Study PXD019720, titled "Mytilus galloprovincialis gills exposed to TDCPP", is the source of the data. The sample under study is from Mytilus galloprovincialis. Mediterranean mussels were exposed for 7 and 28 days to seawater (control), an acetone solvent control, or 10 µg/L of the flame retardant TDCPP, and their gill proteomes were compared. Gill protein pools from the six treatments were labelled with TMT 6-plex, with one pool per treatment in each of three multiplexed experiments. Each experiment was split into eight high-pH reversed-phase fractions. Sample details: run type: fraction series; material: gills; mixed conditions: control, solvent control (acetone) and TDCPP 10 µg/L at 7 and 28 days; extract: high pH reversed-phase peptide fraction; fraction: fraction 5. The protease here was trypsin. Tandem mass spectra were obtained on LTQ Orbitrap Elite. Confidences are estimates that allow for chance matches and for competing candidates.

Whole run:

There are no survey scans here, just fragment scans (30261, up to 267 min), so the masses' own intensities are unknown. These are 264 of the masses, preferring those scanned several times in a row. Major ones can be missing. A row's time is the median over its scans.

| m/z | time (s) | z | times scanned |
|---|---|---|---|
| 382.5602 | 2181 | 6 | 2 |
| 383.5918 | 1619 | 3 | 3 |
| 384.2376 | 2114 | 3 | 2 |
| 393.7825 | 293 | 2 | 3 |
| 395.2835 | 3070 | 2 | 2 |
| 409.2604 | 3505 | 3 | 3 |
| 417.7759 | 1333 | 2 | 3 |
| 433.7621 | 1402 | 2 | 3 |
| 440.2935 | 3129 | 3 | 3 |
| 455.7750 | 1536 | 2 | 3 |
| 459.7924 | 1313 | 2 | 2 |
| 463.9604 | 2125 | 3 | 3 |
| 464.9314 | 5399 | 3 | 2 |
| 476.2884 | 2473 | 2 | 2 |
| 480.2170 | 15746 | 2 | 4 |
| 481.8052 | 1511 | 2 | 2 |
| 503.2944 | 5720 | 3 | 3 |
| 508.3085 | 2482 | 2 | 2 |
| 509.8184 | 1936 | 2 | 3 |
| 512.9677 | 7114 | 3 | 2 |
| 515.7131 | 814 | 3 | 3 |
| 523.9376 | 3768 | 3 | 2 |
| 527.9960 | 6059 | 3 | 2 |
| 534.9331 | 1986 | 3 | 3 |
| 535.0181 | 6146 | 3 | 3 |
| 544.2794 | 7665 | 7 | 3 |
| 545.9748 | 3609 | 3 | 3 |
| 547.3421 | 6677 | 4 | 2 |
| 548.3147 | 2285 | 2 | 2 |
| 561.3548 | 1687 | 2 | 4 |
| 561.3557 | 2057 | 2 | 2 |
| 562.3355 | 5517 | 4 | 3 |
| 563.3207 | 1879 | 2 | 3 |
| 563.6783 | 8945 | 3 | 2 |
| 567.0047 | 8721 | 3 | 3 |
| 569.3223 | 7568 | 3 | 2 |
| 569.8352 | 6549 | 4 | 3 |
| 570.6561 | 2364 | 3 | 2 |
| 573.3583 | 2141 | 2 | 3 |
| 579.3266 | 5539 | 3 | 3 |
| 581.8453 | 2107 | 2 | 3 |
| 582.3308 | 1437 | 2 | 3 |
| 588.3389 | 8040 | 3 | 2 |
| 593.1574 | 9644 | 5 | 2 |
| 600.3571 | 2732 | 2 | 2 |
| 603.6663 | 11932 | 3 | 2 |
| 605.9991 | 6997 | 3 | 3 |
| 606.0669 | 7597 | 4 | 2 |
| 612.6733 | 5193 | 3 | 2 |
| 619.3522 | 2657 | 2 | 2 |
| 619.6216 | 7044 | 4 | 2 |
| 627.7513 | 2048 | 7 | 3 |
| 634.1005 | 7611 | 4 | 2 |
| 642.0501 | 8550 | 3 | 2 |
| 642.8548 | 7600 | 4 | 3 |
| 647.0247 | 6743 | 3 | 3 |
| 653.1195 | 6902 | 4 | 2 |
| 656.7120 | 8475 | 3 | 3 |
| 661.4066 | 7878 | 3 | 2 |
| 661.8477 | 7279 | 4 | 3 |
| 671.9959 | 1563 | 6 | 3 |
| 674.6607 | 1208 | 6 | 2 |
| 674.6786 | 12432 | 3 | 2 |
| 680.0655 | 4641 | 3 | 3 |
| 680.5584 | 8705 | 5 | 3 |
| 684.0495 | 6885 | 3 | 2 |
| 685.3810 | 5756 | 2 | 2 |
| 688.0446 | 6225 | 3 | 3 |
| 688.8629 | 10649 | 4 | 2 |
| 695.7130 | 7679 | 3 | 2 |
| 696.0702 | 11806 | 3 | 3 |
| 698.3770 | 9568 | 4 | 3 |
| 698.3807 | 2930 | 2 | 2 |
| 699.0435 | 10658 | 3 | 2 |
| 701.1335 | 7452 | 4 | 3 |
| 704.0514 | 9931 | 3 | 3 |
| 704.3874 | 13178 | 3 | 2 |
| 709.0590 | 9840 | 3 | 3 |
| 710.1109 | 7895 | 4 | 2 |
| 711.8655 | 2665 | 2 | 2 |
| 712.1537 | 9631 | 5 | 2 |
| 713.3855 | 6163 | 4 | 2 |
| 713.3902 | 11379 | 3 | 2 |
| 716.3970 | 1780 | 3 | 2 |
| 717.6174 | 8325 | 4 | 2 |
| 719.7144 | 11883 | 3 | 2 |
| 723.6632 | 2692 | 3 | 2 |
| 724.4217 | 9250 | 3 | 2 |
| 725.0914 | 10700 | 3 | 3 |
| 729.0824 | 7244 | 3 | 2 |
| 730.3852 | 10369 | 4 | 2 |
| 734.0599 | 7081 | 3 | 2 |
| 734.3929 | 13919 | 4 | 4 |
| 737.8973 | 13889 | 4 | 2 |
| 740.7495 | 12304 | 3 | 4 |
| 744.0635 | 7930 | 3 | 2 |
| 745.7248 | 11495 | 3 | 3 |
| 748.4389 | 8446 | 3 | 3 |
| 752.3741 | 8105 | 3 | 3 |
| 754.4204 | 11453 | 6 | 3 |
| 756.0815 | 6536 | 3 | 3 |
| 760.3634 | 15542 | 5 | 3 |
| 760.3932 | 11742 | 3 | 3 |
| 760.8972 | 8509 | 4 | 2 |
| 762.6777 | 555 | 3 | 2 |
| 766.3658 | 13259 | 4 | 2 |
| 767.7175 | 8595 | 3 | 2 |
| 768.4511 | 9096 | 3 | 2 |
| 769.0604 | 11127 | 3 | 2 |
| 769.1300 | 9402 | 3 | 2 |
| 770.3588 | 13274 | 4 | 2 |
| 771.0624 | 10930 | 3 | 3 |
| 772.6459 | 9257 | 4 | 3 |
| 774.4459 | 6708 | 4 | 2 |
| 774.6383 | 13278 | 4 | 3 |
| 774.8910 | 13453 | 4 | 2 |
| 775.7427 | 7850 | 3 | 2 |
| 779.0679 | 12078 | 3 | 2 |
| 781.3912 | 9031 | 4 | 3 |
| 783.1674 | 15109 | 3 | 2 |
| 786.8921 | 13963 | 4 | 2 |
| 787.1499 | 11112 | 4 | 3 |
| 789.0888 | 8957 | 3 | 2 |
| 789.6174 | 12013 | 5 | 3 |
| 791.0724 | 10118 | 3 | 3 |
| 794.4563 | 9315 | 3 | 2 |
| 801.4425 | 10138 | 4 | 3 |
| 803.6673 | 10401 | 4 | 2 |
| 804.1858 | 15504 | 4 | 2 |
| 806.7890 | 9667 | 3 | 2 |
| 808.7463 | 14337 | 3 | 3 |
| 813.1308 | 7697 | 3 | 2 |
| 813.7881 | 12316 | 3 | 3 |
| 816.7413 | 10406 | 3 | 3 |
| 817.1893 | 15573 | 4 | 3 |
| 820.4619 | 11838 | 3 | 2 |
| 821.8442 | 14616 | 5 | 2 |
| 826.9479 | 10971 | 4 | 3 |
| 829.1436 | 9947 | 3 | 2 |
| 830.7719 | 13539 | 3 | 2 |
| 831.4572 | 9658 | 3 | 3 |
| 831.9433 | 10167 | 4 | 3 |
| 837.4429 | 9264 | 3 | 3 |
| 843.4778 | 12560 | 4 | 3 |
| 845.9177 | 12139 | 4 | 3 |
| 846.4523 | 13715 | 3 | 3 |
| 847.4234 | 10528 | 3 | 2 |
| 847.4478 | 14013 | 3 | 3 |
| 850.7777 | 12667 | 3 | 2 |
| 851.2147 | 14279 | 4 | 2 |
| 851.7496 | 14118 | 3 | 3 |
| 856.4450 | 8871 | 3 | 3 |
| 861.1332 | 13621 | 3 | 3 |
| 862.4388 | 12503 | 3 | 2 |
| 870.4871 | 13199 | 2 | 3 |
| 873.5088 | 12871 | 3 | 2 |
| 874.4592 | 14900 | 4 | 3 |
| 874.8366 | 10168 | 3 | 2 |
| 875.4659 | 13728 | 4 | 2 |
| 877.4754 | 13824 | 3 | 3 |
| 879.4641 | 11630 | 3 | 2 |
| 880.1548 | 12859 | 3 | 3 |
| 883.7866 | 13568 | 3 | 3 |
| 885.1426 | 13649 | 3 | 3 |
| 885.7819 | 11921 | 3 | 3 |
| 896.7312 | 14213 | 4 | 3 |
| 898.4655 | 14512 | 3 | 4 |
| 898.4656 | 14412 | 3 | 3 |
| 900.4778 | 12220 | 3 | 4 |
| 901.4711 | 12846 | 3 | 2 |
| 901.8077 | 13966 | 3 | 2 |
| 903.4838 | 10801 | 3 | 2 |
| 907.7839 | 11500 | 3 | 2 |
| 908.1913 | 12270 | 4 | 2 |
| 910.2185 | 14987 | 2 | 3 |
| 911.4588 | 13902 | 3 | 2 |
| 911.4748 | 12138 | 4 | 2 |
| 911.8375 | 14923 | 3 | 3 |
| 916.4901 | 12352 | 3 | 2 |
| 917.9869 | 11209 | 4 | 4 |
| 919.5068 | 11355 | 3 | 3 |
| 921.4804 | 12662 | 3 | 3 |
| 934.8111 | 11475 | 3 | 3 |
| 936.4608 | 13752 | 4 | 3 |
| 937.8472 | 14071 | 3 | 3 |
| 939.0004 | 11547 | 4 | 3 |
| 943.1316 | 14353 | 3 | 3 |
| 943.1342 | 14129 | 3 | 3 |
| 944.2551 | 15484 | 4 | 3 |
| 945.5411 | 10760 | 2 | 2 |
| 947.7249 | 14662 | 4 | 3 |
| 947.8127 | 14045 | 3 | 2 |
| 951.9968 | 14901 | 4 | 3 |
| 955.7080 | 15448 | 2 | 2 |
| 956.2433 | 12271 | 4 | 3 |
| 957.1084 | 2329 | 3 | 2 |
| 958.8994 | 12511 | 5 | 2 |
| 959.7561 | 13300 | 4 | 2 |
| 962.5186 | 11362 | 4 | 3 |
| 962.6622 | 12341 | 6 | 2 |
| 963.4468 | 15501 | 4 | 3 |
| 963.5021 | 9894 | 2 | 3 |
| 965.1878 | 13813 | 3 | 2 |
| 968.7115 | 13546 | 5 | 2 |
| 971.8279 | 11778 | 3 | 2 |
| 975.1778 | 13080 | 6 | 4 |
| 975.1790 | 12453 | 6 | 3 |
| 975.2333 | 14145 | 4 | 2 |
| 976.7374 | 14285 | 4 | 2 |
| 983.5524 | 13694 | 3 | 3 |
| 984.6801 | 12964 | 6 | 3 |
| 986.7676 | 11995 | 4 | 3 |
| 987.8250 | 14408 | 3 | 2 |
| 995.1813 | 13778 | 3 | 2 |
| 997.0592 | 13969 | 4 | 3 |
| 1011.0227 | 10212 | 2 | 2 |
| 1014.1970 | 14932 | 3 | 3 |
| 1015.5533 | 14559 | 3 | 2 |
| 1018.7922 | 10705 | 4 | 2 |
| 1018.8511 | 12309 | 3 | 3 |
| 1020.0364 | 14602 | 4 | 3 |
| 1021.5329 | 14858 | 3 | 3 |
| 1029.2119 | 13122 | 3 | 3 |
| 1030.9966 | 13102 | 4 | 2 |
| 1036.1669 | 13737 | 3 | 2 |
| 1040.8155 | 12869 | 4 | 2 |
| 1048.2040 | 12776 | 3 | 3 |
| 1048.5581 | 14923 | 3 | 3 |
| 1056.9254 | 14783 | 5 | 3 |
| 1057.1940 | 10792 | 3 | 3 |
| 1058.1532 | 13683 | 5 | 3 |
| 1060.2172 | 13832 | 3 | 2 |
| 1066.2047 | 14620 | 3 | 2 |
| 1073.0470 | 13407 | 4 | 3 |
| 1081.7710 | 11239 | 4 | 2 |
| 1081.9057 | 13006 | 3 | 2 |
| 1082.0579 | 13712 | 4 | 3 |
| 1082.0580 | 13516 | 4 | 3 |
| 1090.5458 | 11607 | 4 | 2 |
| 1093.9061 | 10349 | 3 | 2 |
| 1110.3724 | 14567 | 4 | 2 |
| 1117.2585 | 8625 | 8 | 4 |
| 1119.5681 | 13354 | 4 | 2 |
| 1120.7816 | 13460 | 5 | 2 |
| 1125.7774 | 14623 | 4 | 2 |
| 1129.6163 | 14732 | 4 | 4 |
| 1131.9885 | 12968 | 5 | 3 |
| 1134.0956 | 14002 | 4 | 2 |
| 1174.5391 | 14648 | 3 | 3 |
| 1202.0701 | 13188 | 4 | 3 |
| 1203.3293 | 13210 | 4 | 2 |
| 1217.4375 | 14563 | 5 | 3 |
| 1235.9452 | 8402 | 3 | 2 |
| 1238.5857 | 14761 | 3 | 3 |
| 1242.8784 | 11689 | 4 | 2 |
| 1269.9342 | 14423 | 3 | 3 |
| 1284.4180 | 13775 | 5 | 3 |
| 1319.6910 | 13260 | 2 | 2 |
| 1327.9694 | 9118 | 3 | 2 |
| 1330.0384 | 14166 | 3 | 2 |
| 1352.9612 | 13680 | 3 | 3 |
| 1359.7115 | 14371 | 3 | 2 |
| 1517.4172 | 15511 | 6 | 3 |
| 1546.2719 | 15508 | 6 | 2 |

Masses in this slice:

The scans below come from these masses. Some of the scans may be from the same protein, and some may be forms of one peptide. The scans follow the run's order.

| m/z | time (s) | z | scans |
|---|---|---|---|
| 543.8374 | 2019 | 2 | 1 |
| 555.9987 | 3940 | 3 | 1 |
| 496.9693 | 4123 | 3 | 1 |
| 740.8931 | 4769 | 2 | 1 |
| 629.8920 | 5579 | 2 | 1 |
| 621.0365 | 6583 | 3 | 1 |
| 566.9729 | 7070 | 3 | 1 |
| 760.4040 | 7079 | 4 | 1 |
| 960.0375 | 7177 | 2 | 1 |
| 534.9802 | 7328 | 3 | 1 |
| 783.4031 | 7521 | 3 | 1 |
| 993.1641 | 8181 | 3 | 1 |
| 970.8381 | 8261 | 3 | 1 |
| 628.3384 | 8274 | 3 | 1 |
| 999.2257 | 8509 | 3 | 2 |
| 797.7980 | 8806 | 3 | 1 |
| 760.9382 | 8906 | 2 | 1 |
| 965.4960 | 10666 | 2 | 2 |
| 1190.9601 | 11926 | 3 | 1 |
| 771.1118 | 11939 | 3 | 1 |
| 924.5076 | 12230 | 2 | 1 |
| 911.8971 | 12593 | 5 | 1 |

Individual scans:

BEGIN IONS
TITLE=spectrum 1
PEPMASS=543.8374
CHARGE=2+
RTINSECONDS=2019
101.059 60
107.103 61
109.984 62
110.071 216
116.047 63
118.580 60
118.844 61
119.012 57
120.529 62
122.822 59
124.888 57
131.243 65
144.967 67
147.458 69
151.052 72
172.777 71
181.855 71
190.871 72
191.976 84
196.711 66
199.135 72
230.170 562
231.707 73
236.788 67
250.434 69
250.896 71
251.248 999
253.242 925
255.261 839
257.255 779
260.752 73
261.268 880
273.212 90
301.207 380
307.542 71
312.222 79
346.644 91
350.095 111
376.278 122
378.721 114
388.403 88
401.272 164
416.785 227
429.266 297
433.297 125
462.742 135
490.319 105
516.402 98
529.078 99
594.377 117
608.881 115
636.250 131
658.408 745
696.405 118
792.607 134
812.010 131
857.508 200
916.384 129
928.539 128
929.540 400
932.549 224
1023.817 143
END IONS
Fragment matches: 376.28: y1, 433.30: y2, 490.32: y3, 658.41: y5, 301.21: b1, 429.27: b2, 273.21: a1, 401.27: a2, 230.17: tag ion
Proposed peptides:
* [+229.1629]-AQPAGGK[+229.1629]	probable

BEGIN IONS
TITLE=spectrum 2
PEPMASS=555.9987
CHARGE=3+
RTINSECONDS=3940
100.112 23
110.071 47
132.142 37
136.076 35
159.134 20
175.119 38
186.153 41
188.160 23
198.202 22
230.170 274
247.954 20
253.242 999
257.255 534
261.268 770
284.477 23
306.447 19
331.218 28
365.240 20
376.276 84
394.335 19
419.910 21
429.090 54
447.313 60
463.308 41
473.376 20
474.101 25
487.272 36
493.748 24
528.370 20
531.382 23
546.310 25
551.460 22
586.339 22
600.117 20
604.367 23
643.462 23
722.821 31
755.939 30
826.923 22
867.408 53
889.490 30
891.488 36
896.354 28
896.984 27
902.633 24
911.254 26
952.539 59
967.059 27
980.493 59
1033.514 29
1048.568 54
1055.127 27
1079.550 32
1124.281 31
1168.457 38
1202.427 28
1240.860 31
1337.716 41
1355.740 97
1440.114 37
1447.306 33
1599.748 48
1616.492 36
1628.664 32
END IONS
Fragment matches: 376.28: y1, 463.31: y2, 867.41: y5, 980.49: y6, 230.17: tag ion
Proposed peptides:
* [+229.1629]-K[+229.1629]VIC[+57.0215]EDSK[+229.1629]	probable

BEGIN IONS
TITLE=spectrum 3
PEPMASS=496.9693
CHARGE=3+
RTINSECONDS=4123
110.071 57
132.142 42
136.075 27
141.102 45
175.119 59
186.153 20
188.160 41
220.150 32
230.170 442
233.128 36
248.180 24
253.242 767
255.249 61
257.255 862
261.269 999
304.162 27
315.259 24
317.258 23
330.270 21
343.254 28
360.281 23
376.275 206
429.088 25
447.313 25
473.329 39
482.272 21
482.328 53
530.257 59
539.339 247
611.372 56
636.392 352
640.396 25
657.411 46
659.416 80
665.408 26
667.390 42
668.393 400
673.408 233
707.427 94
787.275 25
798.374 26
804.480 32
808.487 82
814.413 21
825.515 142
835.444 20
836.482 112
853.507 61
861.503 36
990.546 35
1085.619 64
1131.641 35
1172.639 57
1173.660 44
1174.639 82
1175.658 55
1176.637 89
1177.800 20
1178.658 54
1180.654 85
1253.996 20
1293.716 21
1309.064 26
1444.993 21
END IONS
Fragment matches: 376.28: y1, 539.34: y2, 636.39: y3, 707.43: y4, 804.48: y5, 861.50: y6, 990.55: y7, 343.25: b1, 853.51: b6, 482.33: b2-NH3, 611.37: b3-NH3, 668.39: b4-NH3, 836.48: b6-NH3, 315.26: a1, 825.52: a6, 136.08: imm Y, 230.17: tag ion
Proposed peptides:
* [+229.1629]-LREGPAPYK[+229.1629]	confident

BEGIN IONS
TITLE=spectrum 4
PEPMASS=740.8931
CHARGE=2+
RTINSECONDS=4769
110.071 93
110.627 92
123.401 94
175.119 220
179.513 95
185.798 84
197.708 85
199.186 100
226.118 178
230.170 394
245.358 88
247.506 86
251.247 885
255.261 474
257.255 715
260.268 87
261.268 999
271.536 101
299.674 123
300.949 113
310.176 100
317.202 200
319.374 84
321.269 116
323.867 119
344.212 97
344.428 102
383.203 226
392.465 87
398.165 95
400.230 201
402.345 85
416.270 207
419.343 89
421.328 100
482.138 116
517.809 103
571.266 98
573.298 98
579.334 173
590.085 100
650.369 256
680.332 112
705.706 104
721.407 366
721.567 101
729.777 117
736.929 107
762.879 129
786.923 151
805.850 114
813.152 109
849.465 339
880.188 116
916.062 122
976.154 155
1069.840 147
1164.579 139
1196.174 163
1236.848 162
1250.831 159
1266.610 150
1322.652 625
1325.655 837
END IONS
Fragment matches: 175.12: y1, 400.23: y3, 1164.58: y10, 317.20: b1, 416.27: b2, 579.33: b3, 650.37: b4, 721.41: b5, 849.47: b6, 383.20: y3-NH3, 230.17: tag ion
Proposed peptides:
* [+229.1629]-SVYAAQMTPQR	confident

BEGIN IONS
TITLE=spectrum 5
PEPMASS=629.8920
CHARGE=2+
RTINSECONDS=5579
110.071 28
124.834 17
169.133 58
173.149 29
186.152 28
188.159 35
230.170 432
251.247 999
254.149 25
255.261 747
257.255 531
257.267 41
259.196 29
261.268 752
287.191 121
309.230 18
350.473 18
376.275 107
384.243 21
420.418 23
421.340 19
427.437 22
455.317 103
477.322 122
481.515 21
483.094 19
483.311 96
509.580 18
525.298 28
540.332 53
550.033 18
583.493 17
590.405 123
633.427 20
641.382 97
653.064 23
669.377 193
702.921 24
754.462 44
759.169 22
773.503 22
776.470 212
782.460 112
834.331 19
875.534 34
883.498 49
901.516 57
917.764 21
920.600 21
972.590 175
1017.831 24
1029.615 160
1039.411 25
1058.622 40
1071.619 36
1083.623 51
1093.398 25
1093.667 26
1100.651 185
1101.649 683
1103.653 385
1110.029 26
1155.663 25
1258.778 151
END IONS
Fragment matches: 376.28: y1, 477.32: y2, 590.41: y3, 776.47: y5, 875.53: y6, 972.59: y7, 287.19: b1, 384.24: b2, 483.31: b3, 540.33: b4, 669.38: b5, 782.46: b6, 883.50: b7, 259.20: a1, 455.32: a3, 641.38: a5, 754.46: a6, 1258.78: precursor, 254.15: internal PVG, 230.17: tag ion
Proposed peptides:
* [+229.1629]-GPVGELTK[+229.1629]	confident

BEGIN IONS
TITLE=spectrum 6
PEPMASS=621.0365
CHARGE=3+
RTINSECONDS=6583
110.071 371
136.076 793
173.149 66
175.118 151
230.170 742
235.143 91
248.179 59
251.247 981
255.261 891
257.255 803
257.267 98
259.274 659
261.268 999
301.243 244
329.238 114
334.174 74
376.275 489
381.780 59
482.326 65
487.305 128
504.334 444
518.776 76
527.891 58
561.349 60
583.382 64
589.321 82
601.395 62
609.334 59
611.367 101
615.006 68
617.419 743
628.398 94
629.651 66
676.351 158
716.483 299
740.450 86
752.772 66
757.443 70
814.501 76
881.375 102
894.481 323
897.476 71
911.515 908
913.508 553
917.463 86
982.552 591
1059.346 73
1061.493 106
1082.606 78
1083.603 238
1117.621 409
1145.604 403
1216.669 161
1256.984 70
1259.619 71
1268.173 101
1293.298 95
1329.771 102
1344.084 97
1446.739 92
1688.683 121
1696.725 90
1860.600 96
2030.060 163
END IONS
Fragment matches: 376.28: y1, 504.33: y2, 617.42: y3, 716.48: y4, 628.40: b3, 911.52: b6, 982.55: b7, 1145.60: b8, 487.31: y2-NH3, 1216.67: y9-NH3, 482.33: b2-NH3, 611.37: b3-NH3, 894.48: b6-NH3, 1117.62: a8, 334.17: internal AYV, 136.08: imm Y, 230.17: tag ion
Proposed peptides:
* [+229.1629]-RIEPADAYVLQK[+229.1629]	confident

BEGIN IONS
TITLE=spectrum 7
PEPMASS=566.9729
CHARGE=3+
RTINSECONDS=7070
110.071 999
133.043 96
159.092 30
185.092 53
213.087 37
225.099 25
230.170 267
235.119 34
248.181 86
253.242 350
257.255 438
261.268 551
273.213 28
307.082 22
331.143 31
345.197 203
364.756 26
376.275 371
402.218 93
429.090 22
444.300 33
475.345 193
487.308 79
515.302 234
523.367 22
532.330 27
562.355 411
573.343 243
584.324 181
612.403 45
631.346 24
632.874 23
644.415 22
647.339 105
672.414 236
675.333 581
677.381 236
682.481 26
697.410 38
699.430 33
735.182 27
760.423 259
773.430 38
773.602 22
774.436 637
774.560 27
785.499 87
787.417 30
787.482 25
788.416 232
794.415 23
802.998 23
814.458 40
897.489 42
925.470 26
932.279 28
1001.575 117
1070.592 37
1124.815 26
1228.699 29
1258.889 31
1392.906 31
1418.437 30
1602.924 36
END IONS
Fragment matches: 376.28: y1, 562.36: y2, 677.38: y3, 774.44: y4, 345.20: b1, 402.22: b2, 515.30: b3, 675.33: b4, 788.42: b5, 925.47: b6, 487.31: a3, 647.34: a4, 760.42: a5, 185.09: internal PD-CO, 213.09: internal PD, 235.12: internal HP, 331.14: internal GIC[+57.0215], 110.07: imm H, 133.04: imm C(cam), 159.09: imm W, 230.17: tag ion
Proposed peptides:
* [+229.1629]-N[+0.9840]GIC[+57.0215]LHPDWK[+229.1629]	confident

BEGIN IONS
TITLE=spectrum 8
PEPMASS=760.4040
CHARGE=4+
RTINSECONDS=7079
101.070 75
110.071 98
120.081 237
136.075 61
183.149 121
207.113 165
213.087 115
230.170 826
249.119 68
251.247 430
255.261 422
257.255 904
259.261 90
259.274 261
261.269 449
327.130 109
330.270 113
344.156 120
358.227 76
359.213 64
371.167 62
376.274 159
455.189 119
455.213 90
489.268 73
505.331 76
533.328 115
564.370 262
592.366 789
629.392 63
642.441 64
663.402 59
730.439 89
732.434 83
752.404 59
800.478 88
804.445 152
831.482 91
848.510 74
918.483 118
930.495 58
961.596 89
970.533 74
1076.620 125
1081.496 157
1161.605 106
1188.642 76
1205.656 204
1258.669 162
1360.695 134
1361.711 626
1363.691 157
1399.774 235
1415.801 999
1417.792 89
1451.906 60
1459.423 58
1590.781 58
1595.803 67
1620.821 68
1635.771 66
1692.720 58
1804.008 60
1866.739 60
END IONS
Fragment matches: 376.27: y1, 848.51: y5, 961.60: y6, 1076.62: y7, 1205.66: y8, 1415.80: y10, 592.37: b3, 804.45: b5, 918.48: b6, 629.39: y3-NH3, 730.44: y4-NH3, 831.48: y5-NH3, 1188.64: y8-NH3, 207.11: a2, 564.37: a3, 327.13: internal PDN, 455.19: internal PDNQ, 455.21: internal PLED, 101.07: imm Q, 120.08: imm F, 230.17: tag ion
Proposed peptides:
* SFK[+229.1629]PDNQAFSSGQPLEDLTTNRK[+229.1629]	probable

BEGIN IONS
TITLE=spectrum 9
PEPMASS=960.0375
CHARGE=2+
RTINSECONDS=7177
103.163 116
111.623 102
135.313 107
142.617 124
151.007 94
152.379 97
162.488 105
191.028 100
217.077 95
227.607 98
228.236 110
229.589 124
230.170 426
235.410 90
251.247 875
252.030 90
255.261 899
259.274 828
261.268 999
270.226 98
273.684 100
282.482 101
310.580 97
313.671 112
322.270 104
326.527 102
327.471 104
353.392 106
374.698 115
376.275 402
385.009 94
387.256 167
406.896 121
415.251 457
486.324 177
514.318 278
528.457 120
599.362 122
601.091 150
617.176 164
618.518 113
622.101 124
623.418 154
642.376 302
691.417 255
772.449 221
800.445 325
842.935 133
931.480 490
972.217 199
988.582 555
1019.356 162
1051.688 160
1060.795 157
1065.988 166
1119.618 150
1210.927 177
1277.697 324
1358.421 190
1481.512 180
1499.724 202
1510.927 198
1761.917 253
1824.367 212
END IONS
Fragment matches: 376.28: y1, 691.42: y4, 988.58: y7, 1119.62: y8, 1277.70: y10, 415.25: b2, 514.32: b3, 642.38: b4, 800.45: b6, 931.48: b7, 387.26: a2, 486.32: a3, 772.45: a6, 230.17: tag ion
Proposed peptides:
* [+229.1629]-GQVQGTMPTVSIDK[+229.1629]	confident

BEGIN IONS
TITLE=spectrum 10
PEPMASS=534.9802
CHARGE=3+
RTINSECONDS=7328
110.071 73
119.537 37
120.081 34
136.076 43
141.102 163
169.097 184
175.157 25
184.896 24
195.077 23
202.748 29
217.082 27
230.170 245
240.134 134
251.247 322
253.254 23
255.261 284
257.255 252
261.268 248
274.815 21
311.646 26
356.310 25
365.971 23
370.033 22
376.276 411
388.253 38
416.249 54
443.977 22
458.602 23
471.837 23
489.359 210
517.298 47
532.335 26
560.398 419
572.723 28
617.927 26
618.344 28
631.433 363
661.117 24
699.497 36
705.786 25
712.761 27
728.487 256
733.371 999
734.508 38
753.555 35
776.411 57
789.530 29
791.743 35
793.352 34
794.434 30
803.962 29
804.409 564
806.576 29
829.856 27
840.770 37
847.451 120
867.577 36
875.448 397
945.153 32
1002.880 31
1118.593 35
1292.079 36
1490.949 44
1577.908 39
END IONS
Fragment matches: 376.28: y1, 489.36: y2, 560.40: y3, 631.43: y4, 728.49: y5, 416.25: b1, 517.30: b2, 618.34: b3, 733.37: b4, 804.41: b5, 875.45: b6, 388.25: a1, 776.41: a5, 847.45: a6, 141.10: internal AP-CO, 169.10: internal AP, 217.08: internal TD, 240.13: internal AAP, 230.17: tag ion
Proposed peptides:
* [+229.1629]-WTTDAAPAAIK[+229.1629]	confident

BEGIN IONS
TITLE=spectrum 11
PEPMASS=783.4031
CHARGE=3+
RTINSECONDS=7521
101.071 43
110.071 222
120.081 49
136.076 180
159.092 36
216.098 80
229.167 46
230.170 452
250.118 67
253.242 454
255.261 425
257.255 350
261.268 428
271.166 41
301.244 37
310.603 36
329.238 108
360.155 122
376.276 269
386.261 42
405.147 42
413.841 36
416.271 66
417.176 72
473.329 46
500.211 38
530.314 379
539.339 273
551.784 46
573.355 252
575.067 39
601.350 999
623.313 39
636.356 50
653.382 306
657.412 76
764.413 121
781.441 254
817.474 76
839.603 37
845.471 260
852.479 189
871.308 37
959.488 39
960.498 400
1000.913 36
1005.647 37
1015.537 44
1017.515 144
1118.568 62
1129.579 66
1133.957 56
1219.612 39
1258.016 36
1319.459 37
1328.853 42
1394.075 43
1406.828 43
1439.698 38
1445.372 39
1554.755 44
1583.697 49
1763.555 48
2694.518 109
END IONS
Fragment matches: 376.28: y1, 539.34: y2, 653.38: y3, 781.44: y4, 852.48: y5, 1015.54: y6, 1129.58: y7, 329.24: b1, 416.27: b2, 530.31: b3, 601.35: b4, 845.47: b6, 960.50: b7, 1017.52: b8, 1118.57: b9, 1219.61: b10, 636.36: y3-NH3, 764.41: y4-NH3, 301.24: a1, 573.36: a4, 817.47: a6, 216.10: internal TN, 360.16: internal PFD, 417.18: internal PFDG, 101.07: imm Q, 120.08: imm F, 136.08: imm Y, 230.17: tag ion
Proposed peptides:
* [+229.1629]-VSNAPFDGTTNYAQNYK[+229.1629]	confident

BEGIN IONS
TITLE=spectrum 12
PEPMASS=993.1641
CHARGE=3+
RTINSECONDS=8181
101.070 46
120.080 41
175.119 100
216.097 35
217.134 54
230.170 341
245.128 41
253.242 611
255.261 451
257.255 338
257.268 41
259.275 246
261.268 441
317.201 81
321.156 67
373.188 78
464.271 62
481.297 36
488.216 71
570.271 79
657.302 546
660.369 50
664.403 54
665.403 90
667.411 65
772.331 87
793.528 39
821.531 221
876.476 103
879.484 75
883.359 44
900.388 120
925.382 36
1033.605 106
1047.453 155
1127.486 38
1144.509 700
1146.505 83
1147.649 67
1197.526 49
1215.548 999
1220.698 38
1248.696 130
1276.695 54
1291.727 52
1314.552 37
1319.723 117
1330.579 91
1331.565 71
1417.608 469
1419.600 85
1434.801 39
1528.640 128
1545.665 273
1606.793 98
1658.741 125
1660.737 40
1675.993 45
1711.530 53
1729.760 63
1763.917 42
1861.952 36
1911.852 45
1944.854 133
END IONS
Fragment matches: 175.12: y1, 570.27: y4, 657.30: y5, 772.33: y6, 900.39: y7, 1047.45: y8, 1144.51: y9, 1215.55: y10, 1330.58: y11, 1417.61: y12, 1545.67: y13, 1658.74: y14, 1729.76: y15, 1944.85: y17, 317.20: b1, 464.27: b2, 821.53: b3, 1033.61: b5, 1147.65: b6, 1248.70: b7, 1319.72: b8, 660.37: b8^2+, 321.16: y2-NH3, 883.36: y7-NH3, 1127.49: y9-NH3, 1197.53: y10-H2O, 1528.64: y13-NH3, 793.53: a3, 1220.70: a7, 216.10: internal NT, 217.13: internal PF-CO, 245.13: internal PF, 373.19: internal PFQ, 488.22: internal PFQD, 101.07: imm Q, 120.08: imm F, 230.17: tag ion
Proposed peptides:
* [+229.1629]-SFK[+229.1629]PDNTALQSDAPFQDSTMYR	confident

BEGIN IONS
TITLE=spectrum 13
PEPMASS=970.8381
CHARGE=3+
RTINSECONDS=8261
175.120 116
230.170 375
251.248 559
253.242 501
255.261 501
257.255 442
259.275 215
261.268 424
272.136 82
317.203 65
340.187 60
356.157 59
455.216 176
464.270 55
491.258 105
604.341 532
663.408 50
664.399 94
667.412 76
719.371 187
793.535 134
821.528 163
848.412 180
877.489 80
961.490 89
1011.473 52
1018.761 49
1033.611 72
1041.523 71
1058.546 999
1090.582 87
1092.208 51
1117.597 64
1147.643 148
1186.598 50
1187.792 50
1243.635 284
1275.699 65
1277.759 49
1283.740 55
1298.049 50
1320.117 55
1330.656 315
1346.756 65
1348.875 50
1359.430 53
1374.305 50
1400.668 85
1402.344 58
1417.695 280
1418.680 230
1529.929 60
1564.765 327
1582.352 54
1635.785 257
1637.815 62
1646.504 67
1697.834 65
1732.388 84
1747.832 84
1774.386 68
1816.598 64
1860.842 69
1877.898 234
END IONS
Fragment matches: 175.12: y1, 491.26: y4, 604.34: y5, 719.37: y6, 848.41: y7, 961.49: y8, 1058.55: y9, 1186.60: y10, 1243.64: y11, 1330.66: y12, 1417.70: y13, 1564.77: y14, 1635.79: y15, 1877.90: y17, 317.20: b1, 464.27: b2, 821.53: b3, 1033.61: b5, 1147.64: b6, 1275.70: b7, 1346.76: b8, 272.14: y2-NH3, 1041.52: y9-NH3, 1400.67: y13-NH3, 1860.84: y17-NH3, 793.54: a3, 340.19: internal PLE, 455.22: internal PLED, 230.17: tag ion
Proposed peptides:
* [+229.1629]-SFK[+229.1629]PDNQAFSSGQPLEDLTTNR	confident

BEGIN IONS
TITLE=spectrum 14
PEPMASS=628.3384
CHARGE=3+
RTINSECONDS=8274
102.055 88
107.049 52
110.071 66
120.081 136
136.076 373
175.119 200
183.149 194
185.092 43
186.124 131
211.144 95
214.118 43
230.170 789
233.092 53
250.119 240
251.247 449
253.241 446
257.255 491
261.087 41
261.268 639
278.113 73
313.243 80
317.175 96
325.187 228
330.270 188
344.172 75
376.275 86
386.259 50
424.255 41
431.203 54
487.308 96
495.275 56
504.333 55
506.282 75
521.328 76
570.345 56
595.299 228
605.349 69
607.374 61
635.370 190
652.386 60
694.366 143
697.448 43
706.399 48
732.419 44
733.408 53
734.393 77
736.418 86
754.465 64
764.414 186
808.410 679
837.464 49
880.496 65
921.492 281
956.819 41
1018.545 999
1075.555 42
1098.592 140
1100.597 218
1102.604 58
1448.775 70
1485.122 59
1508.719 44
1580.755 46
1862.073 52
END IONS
Fragment matches: 175.12: y1, 595.30: y4, 694.37: y5, 808.41: y6, 921.49: y7, 1018.55: y8, 278.11: b2, 635.37: b3, 764.41: b4, 344.17: y2-NH3, 431.20: y3-NH3, 261.09: b2-NH3, 250.12: a2, 607.37: a3, 736.42: a4, 325.19: internal PIN, 424.26: internal PINV, 102.06: imm E, 120.08: imm F, 136.08: imm Y, 230.17: tag ion
Proposed peptides:
* NYK[+229.1629]ETPINVFSWR	confident

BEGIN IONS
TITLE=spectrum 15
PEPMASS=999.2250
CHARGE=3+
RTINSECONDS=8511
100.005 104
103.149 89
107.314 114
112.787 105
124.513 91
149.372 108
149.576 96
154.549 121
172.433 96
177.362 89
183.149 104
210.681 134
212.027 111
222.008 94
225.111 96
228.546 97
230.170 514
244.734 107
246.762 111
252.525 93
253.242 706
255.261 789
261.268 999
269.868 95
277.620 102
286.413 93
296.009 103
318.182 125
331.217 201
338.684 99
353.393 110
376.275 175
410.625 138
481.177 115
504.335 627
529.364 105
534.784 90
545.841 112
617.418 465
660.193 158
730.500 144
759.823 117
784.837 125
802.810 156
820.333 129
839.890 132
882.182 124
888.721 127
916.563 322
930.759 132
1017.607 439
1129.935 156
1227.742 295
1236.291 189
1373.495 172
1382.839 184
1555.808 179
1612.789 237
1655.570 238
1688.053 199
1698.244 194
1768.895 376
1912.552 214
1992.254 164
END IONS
Fragment matches: 376.28: y1, 504.34: y3, 617.42: y4, 730.50: y5, 916.56: y7, 1017.61: y8, 1227.74: y10, 331.22: b1, 1768.90: b12, 230.17: tag ion
Proposed peptides:
* [+229.1629]-TLSNSK[+229.1629]DEGTYNPITGELIGAK[+229.1629]	probable

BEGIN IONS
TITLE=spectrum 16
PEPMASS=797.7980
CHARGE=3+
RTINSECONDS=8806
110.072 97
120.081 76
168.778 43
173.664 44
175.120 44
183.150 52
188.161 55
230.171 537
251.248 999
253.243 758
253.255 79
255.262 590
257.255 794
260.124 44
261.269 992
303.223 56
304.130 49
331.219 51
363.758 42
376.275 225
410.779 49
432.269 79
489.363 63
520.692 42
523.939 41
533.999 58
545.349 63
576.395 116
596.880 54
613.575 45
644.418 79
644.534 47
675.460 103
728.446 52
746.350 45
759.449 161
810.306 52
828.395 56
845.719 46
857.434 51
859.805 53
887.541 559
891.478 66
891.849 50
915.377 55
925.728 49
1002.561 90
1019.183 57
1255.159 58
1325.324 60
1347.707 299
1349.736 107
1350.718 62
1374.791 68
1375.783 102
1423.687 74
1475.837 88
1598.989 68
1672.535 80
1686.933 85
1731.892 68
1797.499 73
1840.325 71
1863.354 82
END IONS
Fragment matches: 376.28: y1, 489.36: y2, 576.40: y3, 675.46: y4, 887.54: y6, 1002.56: y7, 331.22: b1, 432.27: b2, 545.35: b3, 644.42: b4, 759.45: b5, 728.45: y9-NH3^2+, 303.22: a1, 230.17: tag ion
Proposed peptides:
* [+229.1629]-TTIVDC[+57.0215]LK[+229.1629]DPDVSIK[+229.1629]	confident

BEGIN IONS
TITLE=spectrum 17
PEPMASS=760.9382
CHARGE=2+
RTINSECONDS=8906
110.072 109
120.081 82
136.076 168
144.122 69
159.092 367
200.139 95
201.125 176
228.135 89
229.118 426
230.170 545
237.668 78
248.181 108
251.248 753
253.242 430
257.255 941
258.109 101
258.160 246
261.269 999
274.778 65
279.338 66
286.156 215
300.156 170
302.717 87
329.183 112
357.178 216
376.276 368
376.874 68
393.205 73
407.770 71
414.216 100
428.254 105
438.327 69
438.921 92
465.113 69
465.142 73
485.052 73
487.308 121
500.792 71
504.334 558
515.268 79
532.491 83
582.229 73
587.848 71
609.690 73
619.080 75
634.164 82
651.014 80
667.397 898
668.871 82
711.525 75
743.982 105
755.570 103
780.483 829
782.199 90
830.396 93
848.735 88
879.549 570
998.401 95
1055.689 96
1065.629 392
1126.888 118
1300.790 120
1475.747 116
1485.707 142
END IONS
Fragment matches: 376.28: y1, 504.33: y2, 667.40: y3, 780.48: y4, 879.55: y5, 1065.63: y6, 229.12: b2, 300.16: b3, 357.18: b4, 487.31: y2-NH3, 201.13: a2, 329.18: a4, 228.14: internal AGV, 258.11: internal EAG, 414.22: internal AGVW, 136.08: imm Y, 159.09: imm W, 230.17: tag ion
Proposed peptides:
* VEAGVWVLYQK[+229.1629]	confident

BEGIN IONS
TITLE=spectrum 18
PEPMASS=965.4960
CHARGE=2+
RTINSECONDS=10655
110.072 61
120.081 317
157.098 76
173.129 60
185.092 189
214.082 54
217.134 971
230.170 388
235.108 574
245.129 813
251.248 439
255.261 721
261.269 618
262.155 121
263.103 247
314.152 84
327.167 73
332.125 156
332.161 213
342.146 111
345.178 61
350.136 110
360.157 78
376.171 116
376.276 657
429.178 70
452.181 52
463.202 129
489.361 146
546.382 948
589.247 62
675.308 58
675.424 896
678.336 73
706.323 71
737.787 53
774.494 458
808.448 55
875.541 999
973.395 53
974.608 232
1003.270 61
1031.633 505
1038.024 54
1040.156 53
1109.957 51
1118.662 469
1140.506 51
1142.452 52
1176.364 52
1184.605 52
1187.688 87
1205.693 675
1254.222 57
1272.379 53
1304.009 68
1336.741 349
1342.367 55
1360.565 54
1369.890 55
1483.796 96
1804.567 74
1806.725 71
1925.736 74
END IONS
Fragment matches: 376.28: y1, 489.36: y2, 546.38: y3, 675.42: y4, 774.49: y5, 875.54: y6, 974.61: y7, 1031.63: y8, 1118.66: y9, 1205.69: y10, 1336.74: y11, 1483.80: y12, 263.10: b2, 350.14: b3, 1187.69: y10-H2O, 332.13: b3-H2O, 429.18: b4-H2O, 235.11: a2, 157.10: internal GV, 185.09: internal SP, 217.13: internal PF-CO, 245.13: internal PF, 314.15: internal FSP-H2O, 332.16: internal FSP, 345.18: internal SGVT, 376.17: internal PFM, 463.20: internal SPFM, 120.08: imm F, 230.17: tag ion
Proposed peptides:
* DFSPFMSSGVTVEGIK[+229.1629]	confident

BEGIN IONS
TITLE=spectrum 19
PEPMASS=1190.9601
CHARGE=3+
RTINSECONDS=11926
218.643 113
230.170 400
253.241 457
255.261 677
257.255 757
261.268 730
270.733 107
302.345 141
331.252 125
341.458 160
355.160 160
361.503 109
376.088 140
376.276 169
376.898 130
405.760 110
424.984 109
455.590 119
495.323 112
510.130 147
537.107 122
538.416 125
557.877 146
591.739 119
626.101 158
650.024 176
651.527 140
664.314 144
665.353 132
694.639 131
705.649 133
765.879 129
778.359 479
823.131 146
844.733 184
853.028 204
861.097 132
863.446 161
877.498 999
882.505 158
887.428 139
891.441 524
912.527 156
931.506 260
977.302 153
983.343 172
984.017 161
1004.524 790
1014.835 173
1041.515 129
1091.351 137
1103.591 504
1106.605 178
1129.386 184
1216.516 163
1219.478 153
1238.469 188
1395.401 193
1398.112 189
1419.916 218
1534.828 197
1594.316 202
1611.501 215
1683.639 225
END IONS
Fragment matches: 376.28: y1, 877.50: y5, 664.31: b4, 778.36: b5, 891.44: b6, 1004.52: b7, 1103.59: b8, 863.45: a6, 355.16: internal PEQ, 230.17: tag ion
Proposed peptides:
* [+229.1629]-SSEMNILVPK[+229.1629]DDGDFTEFPLPEQFK[+229.1629]	probable

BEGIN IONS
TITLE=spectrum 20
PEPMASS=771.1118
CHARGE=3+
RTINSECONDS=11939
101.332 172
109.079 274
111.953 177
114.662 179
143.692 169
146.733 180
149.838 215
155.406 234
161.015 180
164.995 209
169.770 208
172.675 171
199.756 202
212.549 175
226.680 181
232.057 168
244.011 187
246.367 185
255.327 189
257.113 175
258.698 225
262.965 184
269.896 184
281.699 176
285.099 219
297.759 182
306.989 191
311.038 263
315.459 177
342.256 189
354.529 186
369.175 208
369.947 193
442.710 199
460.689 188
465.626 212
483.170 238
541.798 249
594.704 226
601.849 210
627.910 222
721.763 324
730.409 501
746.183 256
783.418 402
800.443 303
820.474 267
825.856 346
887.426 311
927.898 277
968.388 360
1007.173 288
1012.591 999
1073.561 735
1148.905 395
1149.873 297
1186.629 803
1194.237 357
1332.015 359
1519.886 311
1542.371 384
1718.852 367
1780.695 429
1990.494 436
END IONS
Fragment matches: 730.41: y6, 1073.56: y9, 1186.63: y10, 800.44: b5, 1012.59: b7, 783.42: b5-NH3
Proposed peptides:
* [+229.1629]-RDDIAIVLINQTIAEEIR	probable

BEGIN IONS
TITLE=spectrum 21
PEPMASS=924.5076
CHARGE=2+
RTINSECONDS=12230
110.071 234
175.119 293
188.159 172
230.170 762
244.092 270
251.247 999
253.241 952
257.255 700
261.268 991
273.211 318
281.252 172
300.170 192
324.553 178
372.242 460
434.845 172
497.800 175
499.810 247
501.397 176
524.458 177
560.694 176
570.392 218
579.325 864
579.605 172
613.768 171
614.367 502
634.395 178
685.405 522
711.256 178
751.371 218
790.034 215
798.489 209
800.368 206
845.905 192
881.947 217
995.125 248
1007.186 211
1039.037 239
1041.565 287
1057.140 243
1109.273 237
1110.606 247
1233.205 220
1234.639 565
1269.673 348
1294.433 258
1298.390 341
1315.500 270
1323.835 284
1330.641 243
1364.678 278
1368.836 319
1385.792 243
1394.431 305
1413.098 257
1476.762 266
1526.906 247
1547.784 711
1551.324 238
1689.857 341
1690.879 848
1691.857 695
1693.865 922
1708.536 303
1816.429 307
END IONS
Fragment matches: 175.12: y1, 579.33: y5, 1234.64: y11, 1476.76: y13, 1547.78: y14, 372.24: b2, 614.37: b4, 685.41: b5, 798.49: b6, 1041.57: b8, 1269.67: b10, 273.21: a1, 230.17: tag ion
Proposed peptides:
* [+229.1629]-AALEAINELDLFGSR	confident

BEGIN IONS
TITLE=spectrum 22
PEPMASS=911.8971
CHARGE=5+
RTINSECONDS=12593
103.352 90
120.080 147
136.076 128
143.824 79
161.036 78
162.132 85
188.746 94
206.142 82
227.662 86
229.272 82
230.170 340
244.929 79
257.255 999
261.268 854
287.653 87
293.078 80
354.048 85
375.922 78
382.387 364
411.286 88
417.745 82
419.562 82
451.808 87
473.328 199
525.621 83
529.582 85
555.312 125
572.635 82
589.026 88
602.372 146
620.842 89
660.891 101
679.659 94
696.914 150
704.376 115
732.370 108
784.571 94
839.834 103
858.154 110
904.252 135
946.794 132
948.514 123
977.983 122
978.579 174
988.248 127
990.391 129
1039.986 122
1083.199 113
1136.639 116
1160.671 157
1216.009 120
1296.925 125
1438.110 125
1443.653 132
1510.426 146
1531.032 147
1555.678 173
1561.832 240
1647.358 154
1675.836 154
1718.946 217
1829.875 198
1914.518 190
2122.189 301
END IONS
Fragment matches: 473.33: y2, 602.37: y3, 1718.95: y11, 948.51: b4, 1160.67: b6, 120.08: imm F, 136.08: imm Y, 230.17: tag ion
Proposed peptides:
* [+229.1629]-DK[+229.1629]DMIVYDYFDETVSSLK[+229.1629]PLEGDFTK[+229.1629]EPK[+229.1629]	possible

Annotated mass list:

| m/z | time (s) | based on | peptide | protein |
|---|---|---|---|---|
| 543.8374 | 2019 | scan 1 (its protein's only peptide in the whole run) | [+229.1629]-AQPAGGK[+229.1629] | Cilia- and flagella-associated protein 46 (A0A8B6CHP5) (rests on one peptide) |
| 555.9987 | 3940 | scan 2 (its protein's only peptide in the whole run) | [+229.1629]-K[+229.1629]VIC[+57.0215]EDSK[+229.1629] | Uncharacterized protein (A0A8B6EBH7) (rests on one peptide) |
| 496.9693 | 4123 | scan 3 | [+229.1629]-LREGPAPYK[+229.1629] | Adenylyl cyclase-associated protein (A0A8B6D2D4) |
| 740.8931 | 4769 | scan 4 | [+229.1629]-SVYAAQMTPQR | Microtubule-associated protein Jupiter (A0A8B6CE16) |
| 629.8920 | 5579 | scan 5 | [+229.1629]-GPVGELTK[+229.1629] | Uncharacterized protein (A0A8B6H4Z9) |
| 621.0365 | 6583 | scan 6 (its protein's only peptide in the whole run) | [+229.1629]-RIEPADAYVLQK[+229.1629] | N-terminal methionine N(alpha)-acetyltransferase NatE (A0A8B6BVD3) (rests on one peptide) |
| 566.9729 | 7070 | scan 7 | [+229.1629]-N[+0.9840]GIC[+57.0215]LHPDWK[+229.1629] | CUB domain-containing protein (A0A8B6EFL6) |
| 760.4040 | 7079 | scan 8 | SFK[+229.1629]PDNQAFSSGQPLEDLTTNRK[+229.1629] | Uncharacterized protein (A0A8B6H4Z9) |
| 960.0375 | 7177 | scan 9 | [+229.1629]-GQVQGTMPTVSIDK[+229.1629] | Adenylyl cyclase-associated protein (A0A8B6D2D4) |
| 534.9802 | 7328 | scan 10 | [+229.1629]-WTTDAAPAAIK[+229.1629] | Profilin (A0A8B6FT25) |
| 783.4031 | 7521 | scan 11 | [+229.1629]-VSNAPFDGTTNYAQNYK[+229.1629] | Uncharacterized protein (A0A8B6H4Z9) |
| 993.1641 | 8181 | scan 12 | [+229.1629]-SFK[+229.1629]PDNTALQSDAPFQDSTMYR | Uncharacterized protein (A0A8B6H4Z9) |
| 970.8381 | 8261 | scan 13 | [+229.1629]-SFK[+229.1629]PDNQAFSSGQPLEDLTTNR | Uncharacterized protein (A0A8B6H4Z9) |
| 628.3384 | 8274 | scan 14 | NYK[+229.1629]ETPINVFSWR | Beta/gamma crystallin 'Greek key' domain-containing protein (A0A8B6BM26) |
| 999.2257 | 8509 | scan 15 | [+229.1629]-TLSNSK[+229.1629]DEGTYNPITGELIGAK[+229.1629] | Microtubule-associated protein Jupiter (A0A8B6CE16) |
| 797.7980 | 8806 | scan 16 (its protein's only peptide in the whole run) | [+229.1629]-TTIVDC[+57.0215]LK[+229.1629]DPDVSIK[+229.1629] | AP-1 complex subunit gamma (A0A8B6BJ79) (rests on one peptide) |
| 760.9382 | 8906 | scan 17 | VEAGVWVLYQK[+229.1629] | Beta/gamma crystallin 'Greek key' domain-containing protein (A0A8B6BM26) |
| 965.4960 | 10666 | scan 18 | DFSPFMSSGVTVEGIK[+229.1629] | Profilin (A0A8B6FT25) |
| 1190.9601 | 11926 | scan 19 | [+229.1629]-SSEMNILVPK[+229.1629]DDGDFTEFPLPEQFK[+229.1629] | Adenylyl cyclase-associated protein (A0A8B6D2D4) |
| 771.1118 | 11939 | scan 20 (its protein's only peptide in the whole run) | [+229.1629]-RDDIAIVLINQTIAEEIR | V-type proton ATPase subunit F (A0A8B6EJ15) (rests on one peptide) |
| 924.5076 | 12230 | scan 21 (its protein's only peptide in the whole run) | [+229.1629]-AALEAINELDLFGSR | Phosphorylase b kinase regulatory subunit (A0A8B6EZ59) (rests on one peptide) |
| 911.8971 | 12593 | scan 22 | [+229.1629]-DK[+229.1629]DMIVYDYFDETVSSLK[+229.1629]PLEGDFTK[+229.1629]EPK[+229.1629] (uncertain) | Beta/gamma crystallin 'Greek key' domain-containing protein (A0A8B6BM26), if the peptide is right |

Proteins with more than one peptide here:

- Scans 3, 9 and 19: 3 peptides of Adenylyl cyclase-associated protein (MGAL_10B040903, A0A8B6D2D4). These scans cover residues 194-202, 313-326 and 348-372 of its 388 residues.
- Scans 4 and 15: 2 peptides of Microtubule-associated protein Jupiter (MGAL_10B036561, A0A8B6CE16). These scans cover residues 485-495 and 565-586 of its 609 residues.
- Scans 5, 8, 11, 12 and 13: 5 peptides of Uncharacterized protein (MGAL_10B021404, A0A8B6H4Z9). These scans cover residues 242-272, 326-342 and 384-405 of its 449 residues.
- Scans 10 and 18: 2 peptides of Profilin (MGAL_10B041021, A0A8B6FT25). These scans cover residues 36-46 and 63-78 of its 139 residues.
- Scans 14 and 17: 2 peptides of Beta/gamma crystallin 'Greek key' domain-containing protein (MGAL_10B016810, A0A8B6BM26). These scans cover residues 47-57 and 213-225 of its 372 residues. Scan 22 may belong here too.